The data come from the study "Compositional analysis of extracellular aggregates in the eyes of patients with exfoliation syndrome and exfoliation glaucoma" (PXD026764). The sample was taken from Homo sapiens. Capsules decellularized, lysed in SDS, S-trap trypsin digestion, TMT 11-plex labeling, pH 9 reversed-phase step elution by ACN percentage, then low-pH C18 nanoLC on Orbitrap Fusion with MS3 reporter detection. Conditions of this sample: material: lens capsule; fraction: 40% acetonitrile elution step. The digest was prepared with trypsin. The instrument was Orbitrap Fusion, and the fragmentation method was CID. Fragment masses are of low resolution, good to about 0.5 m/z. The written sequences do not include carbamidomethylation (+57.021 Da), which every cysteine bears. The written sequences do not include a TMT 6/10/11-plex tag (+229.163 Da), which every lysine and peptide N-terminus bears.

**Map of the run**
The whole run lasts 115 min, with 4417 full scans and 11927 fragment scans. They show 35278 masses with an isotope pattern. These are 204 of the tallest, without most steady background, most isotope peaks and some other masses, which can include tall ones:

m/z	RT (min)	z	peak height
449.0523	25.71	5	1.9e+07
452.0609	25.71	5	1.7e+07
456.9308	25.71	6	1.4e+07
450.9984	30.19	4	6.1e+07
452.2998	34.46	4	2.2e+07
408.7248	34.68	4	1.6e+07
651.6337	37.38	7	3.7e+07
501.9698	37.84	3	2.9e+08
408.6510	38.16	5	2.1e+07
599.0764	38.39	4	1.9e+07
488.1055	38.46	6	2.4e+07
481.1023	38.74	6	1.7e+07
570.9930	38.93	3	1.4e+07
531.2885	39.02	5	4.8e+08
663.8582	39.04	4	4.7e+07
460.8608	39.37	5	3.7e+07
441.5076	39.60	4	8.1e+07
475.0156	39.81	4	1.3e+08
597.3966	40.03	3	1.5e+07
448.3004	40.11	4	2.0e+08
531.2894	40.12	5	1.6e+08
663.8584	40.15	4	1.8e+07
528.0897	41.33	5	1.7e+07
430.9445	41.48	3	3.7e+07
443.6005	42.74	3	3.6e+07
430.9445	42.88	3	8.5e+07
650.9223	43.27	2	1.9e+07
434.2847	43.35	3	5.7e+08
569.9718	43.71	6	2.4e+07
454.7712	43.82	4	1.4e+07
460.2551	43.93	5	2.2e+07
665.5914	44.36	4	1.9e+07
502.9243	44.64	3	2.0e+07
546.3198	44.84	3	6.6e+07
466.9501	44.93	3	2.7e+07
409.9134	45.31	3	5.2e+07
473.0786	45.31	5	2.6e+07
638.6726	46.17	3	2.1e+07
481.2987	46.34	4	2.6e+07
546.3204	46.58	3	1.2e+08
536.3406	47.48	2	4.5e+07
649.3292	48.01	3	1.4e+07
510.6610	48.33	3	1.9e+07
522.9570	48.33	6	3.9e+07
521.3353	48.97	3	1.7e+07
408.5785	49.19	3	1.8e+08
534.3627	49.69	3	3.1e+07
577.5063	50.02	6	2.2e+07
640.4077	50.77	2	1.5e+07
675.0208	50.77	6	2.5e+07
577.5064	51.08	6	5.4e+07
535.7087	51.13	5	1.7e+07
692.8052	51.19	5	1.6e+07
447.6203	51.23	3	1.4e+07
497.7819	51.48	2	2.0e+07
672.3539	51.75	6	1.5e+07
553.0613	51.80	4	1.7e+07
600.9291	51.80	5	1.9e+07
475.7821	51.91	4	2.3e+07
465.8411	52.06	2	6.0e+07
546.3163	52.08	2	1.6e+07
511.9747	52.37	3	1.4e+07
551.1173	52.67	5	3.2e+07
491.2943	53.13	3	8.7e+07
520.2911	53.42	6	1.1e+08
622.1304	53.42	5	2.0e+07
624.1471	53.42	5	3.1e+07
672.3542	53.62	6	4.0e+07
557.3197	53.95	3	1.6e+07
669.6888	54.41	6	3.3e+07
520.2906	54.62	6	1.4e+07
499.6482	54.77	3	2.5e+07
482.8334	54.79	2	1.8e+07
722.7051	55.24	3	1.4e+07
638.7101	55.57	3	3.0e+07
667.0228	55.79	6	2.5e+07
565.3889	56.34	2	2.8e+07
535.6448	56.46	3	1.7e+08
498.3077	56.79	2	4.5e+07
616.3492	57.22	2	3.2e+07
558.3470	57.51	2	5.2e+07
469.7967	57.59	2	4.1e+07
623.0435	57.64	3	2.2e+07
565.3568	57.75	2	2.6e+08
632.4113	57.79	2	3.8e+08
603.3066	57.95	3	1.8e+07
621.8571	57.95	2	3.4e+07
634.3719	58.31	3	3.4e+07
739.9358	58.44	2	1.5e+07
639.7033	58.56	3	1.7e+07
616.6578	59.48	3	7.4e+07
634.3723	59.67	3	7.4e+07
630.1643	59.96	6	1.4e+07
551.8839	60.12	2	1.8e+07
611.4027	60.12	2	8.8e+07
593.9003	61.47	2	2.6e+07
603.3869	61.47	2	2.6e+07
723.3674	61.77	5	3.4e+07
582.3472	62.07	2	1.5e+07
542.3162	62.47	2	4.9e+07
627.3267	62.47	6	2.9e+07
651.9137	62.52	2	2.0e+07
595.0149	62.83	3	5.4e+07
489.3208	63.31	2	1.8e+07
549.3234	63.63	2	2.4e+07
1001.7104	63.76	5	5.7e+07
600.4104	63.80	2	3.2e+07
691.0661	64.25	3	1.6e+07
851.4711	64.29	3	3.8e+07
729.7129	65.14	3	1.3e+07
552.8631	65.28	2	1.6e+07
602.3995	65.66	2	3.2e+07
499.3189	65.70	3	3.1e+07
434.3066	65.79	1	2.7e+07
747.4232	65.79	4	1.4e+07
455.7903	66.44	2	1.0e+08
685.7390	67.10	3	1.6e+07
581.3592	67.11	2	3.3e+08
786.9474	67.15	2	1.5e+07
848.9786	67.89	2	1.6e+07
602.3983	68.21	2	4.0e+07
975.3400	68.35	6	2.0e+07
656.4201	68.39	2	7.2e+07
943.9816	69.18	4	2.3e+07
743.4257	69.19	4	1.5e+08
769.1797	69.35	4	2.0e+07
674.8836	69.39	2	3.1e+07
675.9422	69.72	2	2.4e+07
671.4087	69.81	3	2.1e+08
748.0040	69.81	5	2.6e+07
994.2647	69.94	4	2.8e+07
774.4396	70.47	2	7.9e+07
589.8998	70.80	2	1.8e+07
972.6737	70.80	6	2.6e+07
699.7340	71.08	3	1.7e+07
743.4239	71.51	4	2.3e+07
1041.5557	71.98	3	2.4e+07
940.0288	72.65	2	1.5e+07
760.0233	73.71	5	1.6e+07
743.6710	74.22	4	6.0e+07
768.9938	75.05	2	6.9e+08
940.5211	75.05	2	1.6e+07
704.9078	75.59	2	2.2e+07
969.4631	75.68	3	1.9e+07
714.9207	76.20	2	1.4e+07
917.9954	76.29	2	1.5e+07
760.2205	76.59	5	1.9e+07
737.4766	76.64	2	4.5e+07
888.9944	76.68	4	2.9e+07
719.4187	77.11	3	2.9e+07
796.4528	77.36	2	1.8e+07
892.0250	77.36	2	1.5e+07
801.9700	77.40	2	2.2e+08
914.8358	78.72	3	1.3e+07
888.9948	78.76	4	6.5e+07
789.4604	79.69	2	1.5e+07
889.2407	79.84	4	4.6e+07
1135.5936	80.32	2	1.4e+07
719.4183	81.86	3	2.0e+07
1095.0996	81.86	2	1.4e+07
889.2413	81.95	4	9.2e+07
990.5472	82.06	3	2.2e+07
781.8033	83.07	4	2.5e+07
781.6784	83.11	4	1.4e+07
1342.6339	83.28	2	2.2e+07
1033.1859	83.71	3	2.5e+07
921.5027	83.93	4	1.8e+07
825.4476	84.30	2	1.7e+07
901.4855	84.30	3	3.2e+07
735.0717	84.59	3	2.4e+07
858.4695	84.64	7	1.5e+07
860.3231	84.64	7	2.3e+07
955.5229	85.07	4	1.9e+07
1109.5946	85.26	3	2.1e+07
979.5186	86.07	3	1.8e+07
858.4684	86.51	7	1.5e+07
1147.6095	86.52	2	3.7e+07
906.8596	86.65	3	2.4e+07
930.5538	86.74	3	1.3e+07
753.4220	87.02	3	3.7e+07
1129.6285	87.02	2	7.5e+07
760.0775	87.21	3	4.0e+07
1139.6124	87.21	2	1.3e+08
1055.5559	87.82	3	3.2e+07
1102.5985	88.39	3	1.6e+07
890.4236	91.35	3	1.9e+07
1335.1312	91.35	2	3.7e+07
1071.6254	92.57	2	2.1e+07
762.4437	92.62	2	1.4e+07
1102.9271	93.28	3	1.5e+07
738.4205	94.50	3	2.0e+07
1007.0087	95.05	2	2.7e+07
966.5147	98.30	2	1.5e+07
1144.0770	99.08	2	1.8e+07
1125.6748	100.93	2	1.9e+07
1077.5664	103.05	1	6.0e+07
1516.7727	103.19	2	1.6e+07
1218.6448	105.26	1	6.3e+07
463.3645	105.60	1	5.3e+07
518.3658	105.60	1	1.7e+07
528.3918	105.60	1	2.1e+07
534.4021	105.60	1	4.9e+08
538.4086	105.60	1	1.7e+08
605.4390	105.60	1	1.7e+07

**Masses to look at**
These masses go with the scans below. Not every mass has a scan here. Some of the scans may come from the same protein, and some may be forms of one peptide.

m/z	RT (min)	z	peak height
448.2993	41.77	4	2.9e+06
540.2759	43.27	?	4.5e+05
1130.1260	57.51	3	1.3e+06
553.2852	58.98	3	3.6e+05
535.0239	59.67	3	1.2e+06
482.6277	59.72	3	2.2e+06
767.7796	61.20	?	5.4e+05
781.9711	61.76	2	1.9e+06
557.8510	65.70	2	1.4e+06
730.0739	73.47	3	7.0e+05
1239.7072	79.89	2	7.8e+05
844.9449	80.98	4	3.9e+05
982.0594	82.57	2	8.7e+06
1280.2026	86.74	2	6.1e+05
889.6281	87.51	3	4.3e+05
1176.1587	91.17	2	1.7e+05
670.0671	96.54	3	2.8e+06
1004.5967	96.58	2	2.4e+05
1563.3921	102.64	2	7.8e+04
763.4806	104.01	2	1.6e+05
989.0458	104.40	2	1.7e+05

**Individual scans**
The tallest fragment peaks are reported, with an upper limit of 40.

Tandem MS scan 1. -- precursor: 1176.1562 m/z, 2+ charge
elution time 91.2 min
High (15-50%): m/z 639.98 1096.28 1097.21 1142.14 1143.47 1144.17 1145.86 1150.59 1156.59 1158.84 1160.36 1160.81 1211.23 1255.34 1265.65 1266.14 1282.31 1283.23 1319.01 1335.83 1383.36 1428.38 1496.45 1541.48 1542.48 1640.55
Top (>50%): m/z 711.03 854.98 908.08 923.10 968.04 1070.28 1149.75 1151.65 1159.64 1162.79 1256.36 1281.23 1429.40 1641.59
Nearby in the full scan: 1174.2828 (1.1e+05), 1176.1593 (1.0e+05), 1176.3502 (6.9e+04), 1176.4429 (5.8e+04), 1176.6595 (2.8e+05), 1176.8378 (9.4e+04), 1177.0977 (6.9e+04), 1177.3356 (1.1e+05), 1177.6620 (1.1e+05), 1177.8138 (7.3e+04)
Interpretation: LGEYYLQNAFLVAYTK
Match confidence: very strong
Source protein: Alpha-fetoprotein (AFP, P02771)
Ions assigned: y(3) at 639.98, y(4) at 711.03, b(5) at 854.98, y(6) at 923.10, b(6) at 968.04, y(7) at 1070.28, b(7) at 1096.28, y(9) at 1255.34, b(9) at 1281.23, b(9)+i at 1282.31, y(10) at 1383.36, b(10) at 1428.38, y(11) at 1496.45, b(11) at 1541.48, b(11)+i at 1542.48, b(12) at 1640.55

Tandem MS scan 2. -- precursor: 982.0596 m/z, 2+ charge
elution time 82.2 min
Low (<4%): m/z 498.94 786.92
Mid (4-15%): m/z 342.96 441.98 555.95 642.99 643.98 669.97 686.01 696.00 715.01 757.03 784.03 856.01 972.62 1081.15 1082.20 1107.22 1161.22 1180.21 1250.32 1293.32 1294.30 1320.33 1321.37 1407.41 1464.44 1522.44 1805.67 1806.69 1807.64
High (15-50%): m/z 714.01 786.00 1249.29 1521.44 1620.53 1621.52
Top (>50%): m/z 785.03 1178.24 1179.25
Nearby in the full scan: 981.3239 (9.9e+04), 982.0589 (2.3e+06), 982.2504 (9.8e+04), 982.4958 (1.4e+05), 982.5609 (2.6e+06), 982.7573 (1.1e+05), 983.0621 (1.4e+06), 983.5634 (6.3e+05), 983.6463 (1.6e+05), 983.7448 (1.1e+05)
Interpretation: IVGGSAAPPGAWPWLVR
Match confidence: very strong
Source protein: Serine protease 56 (PRSS56, P0CW18)
Ions assigned: b(1) at 342.96, b(2) at 441.98, b(3) at 498.94, b(5) at 642.99, b(5)+i at 643.98, y(5) at 669.97, a(6) at 686.01, b(6)-H2O at 696.00, b(6) at 714.01, b(6)+i at 715.01, a(7) at 757.03, b(7) at 785.03, b(7)+i at 786.00, y(6) at 856.01, precursor-H2O^2 at 972.62, y(9) at 1081.15, y(9)+i at 1082.20, b(11) at 1107.22, y(10)-NH3 at 1161.22, y(10) at 1178.24, y(10)+i at 1179.25, y(11) at 1249.29, y(11)+i at 1250.32, b(12) at 1293.32, b(12)+i at 1294.30, y(12) at 1320.33, y(12)+i at 1321.37, y(13) at 1407.41, y(14) at 1464.44, y(15) at 1521.44, y(15)+i at 1522.44, y(16) at 1620.53, y(16)+i at 1621.52

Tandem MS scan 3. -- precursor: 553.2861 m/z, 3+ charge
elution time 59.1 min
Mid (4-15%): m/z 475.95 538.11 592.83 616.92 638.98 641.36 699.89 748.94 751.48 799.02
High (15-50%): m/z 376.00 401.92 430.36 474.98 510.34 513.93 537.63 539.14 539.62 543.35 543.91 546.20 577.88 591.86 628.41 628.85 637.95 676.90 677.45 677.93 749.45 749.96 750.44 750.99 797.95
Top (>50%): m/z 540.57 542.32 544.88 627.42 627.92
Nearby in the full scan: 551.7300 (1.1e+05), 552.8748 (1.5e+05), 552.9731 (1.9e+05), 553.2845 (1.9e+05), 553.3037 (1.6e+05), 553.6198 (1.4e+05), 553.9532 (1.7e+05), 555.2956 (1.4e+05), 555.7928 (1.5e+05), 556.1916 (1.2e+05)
Interpretation: FHWCCYVK
Match confidence: strong
Source protein: Protein Wnt-7a (WNT7A, O00755) (or a close relative)
Ions assigned: y(1) at 376.00, b(4)^2 at 430.36, y(2) at 474.98, y(2)+i at 475.95, b(5)^2 at 510.34, b(2) at 513.93, b(6)^2 at 591.86, y(3) at 637.95, y(3)+i at 638.98, y(7)^2 or b(7)^2 at 641.36, b(3) at 699.89, y(4) at 797.95, y(4)+i at 799.02

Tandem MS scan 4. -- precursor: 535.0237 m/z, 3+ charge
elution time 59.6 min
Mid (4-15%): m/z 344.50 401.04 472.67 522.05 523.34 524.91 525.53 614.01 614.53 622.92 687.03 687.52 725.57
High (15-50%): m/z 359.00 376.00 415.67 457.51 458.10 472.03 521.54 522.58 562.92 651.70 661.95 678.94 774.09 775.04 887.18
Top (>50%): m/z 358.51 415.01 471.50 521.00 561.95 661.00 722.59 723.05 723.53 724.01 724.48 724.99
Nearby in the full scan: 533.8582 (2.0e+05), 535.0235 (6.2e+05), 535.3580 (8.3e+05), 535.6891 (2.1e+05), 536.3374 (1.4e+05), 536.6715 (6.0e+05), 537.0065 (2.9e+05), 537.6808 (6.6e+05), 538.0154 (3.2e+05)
Interpretation: KEIIVWK
Match confidence: strong
Source protein: C-X-C motif chemokine 13 (CXCL13, O43927)
Ions assigned: b(2)^2 at 358.51, y(1) at 376.00, b(3)^2 at 415.01, b(4)^2 at 471.50, b(5)^2 at 521.00, y(2) at 561.95, y(2)+i at 562.92, b(6)^2 at 614.01, y(3) at 661.00, y(3)+i at 661.95, y(4) at 774.09, y(4)+i at 775.04, y(5) at 887.18

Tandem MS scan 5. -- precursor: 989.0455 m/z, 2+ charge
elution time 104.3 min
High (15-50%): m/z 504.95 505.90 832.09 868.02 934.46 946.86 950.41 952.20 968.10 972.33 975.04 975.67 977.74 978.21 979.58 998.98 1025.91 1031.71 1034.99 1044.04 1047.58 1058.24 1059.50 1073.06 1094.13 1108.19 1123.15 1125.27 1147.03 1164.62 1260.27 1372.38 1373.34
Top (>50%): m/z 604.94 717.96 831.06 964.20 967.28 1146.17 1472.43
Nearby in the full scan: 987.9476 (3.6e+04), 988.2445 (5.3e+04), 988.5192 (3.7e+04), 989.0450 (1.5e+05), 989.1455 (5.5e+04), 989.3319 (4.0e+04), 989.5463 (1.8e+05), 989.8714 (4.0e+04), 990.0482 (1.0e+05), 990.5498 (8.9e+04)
Interpretation: EFVLLFMTFDEK
Match confidence: strong
Source protein: Coagulation factor V (F5, P12259)
Ions assigned: y(2) at 504.95, b(3) at 604.94, b(4) at 717.96, b(5) at 831.06, b(5)+i at 832.09, y(5) at 868.02, b(6) at 978.21, precursor-H2O^2 at 979.58, y(7) at 1146.17, y(7)+i at 1147.03, y(9) at 1372.38, y(9)+i at 1373.34, b(10) at 1472.43

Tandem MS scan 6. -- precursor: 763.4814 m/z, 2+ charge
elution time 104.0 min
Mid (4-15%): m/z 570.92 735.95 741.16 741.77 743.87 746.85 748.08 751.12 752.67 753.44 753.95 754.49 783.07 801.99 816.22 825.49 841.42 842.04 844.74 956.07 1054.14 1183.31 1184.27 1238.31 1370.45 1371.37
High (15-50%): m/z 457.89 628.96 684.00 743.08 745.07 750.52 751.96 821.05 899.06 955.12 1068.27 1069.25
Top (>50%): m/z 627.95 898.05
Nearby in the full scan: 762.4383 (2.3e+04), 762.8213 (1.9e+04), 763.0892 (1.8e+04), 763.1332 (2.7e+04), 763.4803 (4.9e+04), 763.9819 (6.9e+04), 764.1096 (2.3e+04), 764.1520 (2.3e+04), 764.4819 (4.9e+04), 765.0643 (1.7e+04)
Interpretation: LDLLVDGVLALR
Match confidence: very strong
Source protein: Tumor necrosis factor ligand superfamily member 12 (TNFSF12, O43508)
Ions assigned: b(2) at 457.89, b(3) or y(5) at 570.92, y(6) at 627.95, y(6)+i at 628.96, b(4) at 684.00, y(7) at 743.08, b(5) at 783.07, y(8) at 842.04, b(6) at 898.05, b(6)+i at 899.06, b(7) or y(9) at 955.12, b(8) at 1054.14, y(10) at 1068.27, y(10)+i at 1069.25, y(11) at 1183.31, y(11)+i at 1184.27, b(10) at 1238.31

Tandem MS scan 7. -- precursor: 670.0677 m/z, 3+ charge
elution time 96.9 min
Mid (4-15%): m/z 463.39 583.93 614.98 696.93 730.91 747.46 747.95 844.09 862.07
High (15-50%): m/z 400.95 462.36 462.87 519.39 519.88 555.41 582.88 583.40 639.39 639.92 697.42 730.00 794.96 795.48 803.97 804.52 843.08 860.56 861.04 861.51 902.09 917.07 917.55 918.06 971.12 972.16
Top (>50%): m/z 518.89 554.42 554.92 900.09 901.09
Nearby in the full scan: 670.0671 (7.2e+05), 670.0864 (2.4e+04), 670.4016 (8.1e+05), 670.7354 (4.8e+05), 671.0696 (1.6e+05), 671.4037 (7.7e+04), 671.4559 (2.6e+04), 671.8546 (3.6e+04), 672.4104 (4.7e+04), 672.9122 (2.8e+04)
Interpretation: EHLLMALAGIDTLLIR
Match confidence: very strong
Source protein: Basement membrane-specific heparan sulfate proteoglycan core protein (HSPG2, P98160)
Ions assigned: y(3) at 400.95, b(6)^2 at 462.36, b(7)^2 at 518.89, b(8)^2 at 554.42, b(9)^2 at 582.88, y(5) at 614.98, b(10)^2 at 639.39, b(11)^2 at 697.42, y(6) at 730.00, y(6)+i at 730.91, b(13)^2 at 804.52, y(7) at 843.08, y(7)+i at 844.09, b(14)^2 at 861.04, y(8) at 900.09, y(8)+i at 901.09, b(15)^2 at 917.55, y(9) at 971.12, y(9)+i at 972.16

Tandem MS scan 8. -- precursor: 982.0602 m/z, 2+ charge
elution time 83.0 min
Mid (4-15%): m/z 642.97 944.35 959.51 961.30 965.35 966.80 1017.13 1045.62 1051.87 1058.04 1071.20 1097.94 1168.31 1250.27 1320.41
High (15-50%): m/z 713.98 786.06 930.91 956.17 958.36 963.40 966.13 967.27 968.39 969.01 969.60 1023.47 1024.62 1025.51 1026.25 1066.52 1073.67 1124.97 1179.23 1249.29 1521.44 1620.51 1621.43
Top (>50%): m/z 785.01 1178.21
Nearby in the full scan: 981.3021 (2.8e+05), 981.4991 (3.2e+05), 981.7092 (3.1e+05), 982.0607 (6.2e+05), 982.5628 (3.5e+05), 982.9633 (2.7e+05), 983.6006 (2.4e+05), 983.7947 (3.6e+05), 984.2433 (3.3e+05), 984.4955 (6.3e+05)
Same precursor as scan 2. Shared peaks include scan 2's b(5), b(6), b(7), y(10), y(11), y(12), y(15) and y(16).
Interpretation: IVGGSAAPPGAWPWLVR
Match confidence: strong
Source protein: Serine protease 56 (PRSS56, P0CW18)
Ions assigned: b(5) at 642.97, b(6) at 713.98, b(7) at 785.01, b(7)+i at 786.06, b(9)-H2O at 961.30, y(10) at 1178.21, y(10)+i at 1179.23, y(11) at 1249.29, y(11)+i at 1250.27, y(12) at 1320.41, y(15) at 1521.44, y(16) at 1620.51, y(16)+i at 1621.43

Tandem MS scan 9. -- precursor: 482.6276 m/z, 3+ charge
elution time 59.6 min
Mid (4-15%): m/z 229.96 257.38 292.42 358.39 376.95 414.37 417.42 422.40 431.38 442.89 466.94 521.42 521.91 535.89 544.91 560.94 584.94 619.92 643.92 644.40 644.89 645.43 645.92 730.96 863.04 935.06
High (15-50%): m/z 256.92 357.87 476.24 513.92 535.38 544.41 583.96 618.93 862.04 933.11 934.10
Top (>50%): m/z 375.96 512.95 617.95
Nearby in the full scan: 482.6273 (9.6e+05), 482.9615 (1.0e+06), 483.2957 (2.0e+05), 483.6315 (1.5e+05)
Interpretation: AFLGPFAHK
Match confidence: strong
Source protein: Semaphorin-3B (SEMA3B, Q13214)
Ions assigned: y(2)^2 at 256.92, y(3)^2 at 292.42, b(5)^2 at 358.39, y(1) at 375.96, y(1)+i at 376.95, y(5)^2 at 414.37, b(6)-H2O^2 at 422.40, b(6)^2 at 431.38, y(6)^2 at 442.89, b(7)^2 at 466.94, y(2) at 512.95, y(2)+i at 513.92, b(8)^2 at 535.38, b(3) at 560.94, y(3) at 583.96, y(3)+i at 584.94, b(4) at 617.95, b(4)+i at 618.93, y(4) at 730.96, b(6) at 862.04, b(6)+i at 863.04, b(7) at 933.11, b(7)+i at 934.10

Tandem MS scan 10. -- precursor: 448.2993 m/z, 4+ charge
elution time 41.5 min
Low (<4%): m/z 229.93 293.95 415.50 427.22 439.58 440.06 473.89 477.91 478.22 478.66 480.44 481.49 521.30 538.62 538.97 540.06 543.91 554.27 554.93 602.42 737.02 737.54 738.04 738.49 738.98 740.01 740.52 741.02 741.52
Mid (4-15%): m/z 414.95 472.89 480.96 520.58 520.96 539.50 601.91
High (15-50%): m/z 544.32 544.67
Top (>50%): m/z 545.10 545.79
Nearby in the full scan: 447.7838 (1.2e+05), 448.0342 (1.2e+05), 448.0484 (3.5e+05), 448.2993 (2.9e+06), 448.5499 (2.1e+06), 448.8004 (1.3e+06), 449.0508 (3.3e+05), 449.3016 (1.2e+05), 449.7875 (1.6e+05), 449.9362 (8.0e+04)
Interpretation: KLEMKPK
Match confidence: strong
Source protein: C-X-C motif chemokine 14 (CXCL14, O95715)
Ions assigned: b(4)^2 at 480.96, y(5)^2 at 545.79, y(6)^2 at 602.42

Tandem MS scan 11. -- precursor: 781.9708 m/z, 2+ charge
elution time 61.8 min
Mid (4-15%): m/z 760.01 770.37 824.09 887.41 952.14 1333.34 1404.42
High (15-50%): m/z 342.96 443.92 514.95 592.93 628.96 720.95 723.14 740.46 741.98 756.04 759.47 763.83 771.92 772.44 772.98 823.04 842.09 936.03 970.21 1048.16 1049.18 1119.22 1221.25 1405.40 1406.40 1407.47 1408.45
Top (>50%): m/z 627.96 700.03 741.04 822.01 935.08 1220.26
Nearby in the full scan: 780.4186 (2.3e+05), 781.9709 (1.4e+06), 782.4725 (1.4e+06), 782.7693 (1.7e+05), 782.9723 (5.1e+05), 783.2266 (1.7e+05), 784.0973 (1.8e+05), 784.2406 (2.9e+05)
Interpretation: ITAIITQGCK
Match confidence: very strong
Source protein: Coagulation factor V (F5, P12259)
Ions assigned: b(1) at 342.96, b(2) at 443.92, b(3) at 514.95, y(3) at 592.93, b(4) at 627.96, b(4)+i at 628.96, y(4) at 720.95, b(5)-H2O at 723.14, b(5) at 741.04, b(5)+i at 741.98, y(5) at 822.01, y(5)+i at 823.04, b(6) at 842.09, y(6) at 935.08, y(6)+i at 936.03, b(7)-H2O at 952.14, b(7) at 970.21, y(7) at 1048.16, y(7)+i at 1049.18, y(8) at 1119.22, y(9) at 1220.26, y(9)+i at 1221.25

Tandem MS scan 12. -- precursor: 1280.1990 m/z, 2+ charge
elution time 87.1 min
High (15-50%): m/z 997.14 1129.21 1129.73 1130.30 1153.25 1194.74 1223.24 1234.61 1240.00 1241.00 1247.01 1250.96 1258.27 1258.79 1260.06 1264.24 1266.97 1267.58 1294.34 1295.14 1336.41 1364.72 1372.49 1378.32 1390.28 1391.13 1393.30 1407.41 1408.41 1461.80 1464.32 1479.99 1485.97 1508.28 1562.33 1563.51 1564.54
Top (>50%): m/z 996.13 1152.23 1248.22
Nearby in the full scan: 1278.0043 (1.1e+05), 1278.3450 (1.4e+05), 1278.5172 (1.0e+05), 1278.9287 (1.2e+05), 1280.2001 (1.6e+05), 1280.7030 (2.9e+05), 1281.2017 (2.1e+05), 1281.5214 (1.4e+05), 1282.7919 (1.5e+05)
Interpretation: GQTVTFTCVAIGVPTPIINWR
Match confidence: strong
Source protein: Basement membrane-specific heparan sulfate proteoglycan core protein (HSPG2, P98160)
Ions assigned: y(8) at 996.13, y(8)+i at 997.14, y(10) at 1152.23, y(10)+i at 1153.25, b(9) at 1223.24, b(10) at 1294.34, y(12) at 1336.41, b(11) at 1407.41, b(11)+i at 1408.41, b(12) at 1464.32, b(13) at 1563.51, b(13)+i at 1564.54

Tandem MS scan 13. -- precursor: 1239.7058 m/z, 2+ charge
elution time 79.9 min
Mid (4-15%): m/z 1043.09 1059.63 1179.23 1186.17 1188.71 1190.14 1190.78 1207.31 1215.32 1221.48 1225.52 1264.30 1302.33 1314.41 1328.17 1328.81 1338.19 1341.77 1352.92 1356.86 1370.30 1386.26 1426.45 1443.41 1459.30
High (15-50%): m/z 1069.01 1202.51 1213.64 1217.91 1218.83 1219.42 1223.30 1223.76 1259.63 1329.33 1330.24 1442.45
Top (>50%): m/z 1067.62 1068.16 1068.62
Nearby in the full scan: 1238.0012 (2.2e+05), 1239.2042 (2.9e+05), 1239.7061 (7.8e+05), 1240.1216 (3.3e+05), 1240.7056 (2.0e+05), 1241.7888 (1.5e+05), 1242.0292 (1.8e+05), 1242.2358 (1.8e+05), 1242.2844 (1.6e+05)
Interpretation: LPPSALQVLSAQGTQALQAAQR isolated at M+1
Match confidence: weak
Next best: ALKTYNMLCFGIYRLR isolated at M+1, very weak; PSALPSKLRQQFSCPFR isolated at M+1, very weak
Source protein: Serine protease 56 (PRSS56, P0CW18), if the peptide is right
Ions assigned (best match): y(21)^2 at 1068.16, b(10)-NH3 at 1218.83

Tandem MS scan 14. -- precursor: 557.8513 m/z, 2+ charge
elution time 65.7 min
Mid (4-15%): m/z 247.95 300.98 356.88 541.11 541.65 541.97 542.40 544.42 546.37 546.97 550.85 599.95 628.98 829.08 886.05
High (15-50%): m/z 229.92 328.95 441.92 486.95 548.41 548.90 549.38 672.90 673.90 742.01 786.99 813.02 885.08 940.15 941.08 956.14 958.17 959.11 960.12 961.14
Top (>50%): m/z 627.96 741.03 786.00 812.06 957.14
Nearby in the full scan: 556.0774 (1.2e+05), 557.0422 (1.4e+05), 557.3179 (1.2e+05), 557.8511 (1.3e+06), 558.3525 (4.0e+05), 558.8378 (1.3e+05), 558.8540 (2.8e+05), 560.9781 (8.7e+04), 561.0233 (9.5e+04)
Interpretation: VLWLAQR
Match confidence: strong
Source protein: Adhesion G protein-coupled receptor A3 (ADGRA3, Q8IWK6)
Ions assigned: a(1) at 300.98, b(1) at 328.95, y(3)-NH3 at 356.88, b(2) at 441.92, y(4) at 486.95, precursor-H2O^2 at 548.41, a(3) at 599.95, b(3) at 627.96, b(3)+i at 628.98, y(5) at 672.90, y(5)+i at 673.90, b(4) at 741.03, b(4)+i at 742.01, y(6) at 786.00, y(6)+i at 786.99, b(5) at 812.06, b(5)+i at 813.02, b(6) at 940.15, b(6)+i at 941.08

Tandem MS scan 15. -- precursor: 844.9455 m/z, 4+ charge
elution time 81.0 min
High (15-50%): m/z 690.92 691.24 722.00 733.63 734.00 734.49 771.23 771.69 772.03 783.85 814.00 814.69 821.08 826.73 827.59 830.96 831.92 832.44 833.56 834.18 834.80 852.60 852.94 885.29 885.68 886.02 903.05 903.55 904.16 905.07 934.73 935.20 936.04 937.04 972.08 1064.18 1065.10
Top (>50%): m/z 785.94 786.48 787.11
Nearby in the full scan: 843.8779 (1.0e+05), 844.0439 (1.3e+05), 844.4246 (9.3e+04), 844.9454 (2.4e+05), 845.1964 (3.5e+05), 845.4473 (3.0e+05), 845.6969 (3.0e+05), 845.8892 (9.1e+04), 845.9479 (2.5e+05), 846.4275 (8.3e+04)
Interpretation: no confident match

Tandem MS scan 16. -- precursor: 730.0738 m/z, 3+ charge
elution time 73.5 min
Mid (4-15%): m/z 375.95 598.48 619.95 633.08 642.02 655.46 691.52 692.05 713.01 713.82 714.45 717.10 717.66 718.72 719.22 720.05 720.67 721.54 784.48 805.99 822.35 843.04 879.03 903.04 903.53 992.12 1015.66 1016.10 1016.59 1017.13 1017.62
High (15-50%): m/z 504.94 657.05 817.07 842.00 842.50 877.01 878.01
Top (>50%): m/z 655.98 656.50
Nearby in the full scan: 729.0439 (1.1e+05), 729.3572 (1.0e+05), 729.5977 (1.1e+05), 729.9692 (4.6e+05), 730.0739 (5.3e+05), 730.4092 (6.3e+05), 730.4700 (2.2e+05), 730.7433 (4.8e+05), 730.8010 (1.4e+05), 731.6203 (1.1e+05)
Interpretation: FIKWYN[+0.9840]AWN[+0.9840]EK
Match confidence: weak
Next best: KIRSDHNEEDEK isolated at M+1, very weak
Source protein: C-X-C motif chemokine 14 (CXCL14, O95715), if the peptide is right
Ions assigned (best match): y(1) at 375.95, y(2) at 504.94, b(5)^2 or y(10)-H2O^3 at 598.48, y(3) at 619.95, b(6)^2 at 655.98, b(7)^2 at 691.52, b(8)^2 at 784.48, y(4) at 805.99, b(9)^2 at 842.00, y(5) at 877.01, y(5)+i at 878.01, y(6) at 992.12

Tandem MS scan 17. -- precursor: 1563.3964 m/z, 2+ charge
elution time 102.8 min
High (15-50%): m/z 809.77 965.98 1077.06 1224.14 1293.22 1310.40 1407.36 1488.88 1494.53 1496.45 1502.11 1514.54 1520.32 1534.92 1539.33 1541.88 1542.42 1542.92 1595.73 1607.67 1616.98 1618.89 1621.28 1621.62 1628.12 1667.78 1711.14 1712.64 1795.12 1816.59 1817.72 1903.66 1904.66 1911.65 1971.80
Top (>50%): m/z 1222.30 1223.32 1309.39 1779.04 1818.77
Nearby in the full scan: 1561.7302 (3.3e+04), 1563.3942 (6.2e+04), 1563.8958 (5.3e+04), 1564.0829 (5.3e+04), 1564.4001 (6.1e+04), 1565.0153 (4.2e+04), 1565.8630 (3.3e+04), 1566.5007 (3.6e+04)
Interpretation: GFGGAMTDAAALNILALSPPAQNLLLK
Match confidence: weak
Source protein: Lysosomal acid glucosylceramidase (GBA1, P04062), if the peptide is right
Ions assigned: b(8) at 965.98, y(9) at 1222.30, y(9)+i at 1223.32, y(10) at 1309.39, y(10)+i at 1310.40, b(17) at 1816.59, b(17)+i at 1817.72, b(18) at 1903.66, b(18)+i at 1904.66

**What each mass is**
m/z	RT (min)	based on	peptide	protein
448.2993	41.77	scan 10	KLEMKPK	CXCL14
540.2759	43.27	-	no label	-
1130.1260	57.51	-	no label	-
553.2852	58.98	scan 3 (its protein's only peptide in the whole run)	FHWCCYVK	WNT7A (or a close relative) (rests on one peptide)
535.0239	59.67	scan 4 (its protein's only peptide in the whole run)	KEIIVWK	CXCL13 (rests on one peptide)
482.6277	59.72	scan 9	AFLGPFAHK	SEMA3B
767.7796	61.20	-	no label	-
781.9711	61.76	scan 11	ITAIITQGCK	F5
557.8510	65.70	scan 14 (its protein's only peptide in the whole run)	VLWLAQR	ADGRA3 (rests on one peptide)
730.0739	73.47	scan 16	FIKWYN[+0.9840]AWN[+0.9840]EK (uncertain)	CXCL14, if the peptide is right
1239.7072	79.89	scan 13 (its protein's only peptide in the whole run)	LPPSALQVLSAQGTQALQAAQR isolated at M+1 (only a guess)	PRSS56, if the peptide is right (rests on one peptide)
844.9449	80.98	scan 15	no label	-
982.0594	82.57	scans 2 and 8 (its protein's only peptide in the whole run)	IVGGSAAPPGAWPWLVR	PRSS56 (rests on one peptide)
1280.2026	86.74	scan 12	GQTVTFTCVAIGVPTPIINWR	HSPG2
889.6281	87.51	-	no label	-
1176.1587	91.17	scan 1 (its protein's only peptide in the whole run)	LGEYYLQNAFLVAYTK	AFP (rests on one peptide)
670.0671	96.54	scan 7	EHLLMALAGIDTLLIR	HSPG2
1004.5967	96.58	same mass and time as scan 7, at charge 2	EHLLMALAGIDTLLIR	HSPG2
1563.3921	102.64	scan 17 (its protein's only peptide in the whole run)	GFGGAMTDAAALNILALSPPAQNLLLK (uncertain)	GBA1, if the peptide is right (rests on one peptide)
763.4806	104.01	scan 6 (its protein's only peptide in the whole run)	LDLLVDGVLALR	TNFSF12 (rests on one peptide)
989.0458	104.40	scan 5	EFVLLFMTFDEK	F5

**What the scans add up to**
- Scans 5 and 11: 2 peptides of Coagulation factor V (F5, P12259). These scans cover residues 1768-1779 and 2133-2142 of its 2224 residues.
- Scans 7 and 12: 2 peptides of Basement membrane-specific heparan sulfate proteoglycan core protein (HSPG2, P98160). These scans cover residues 421-441 and 1075-1090 of its 4391 residues.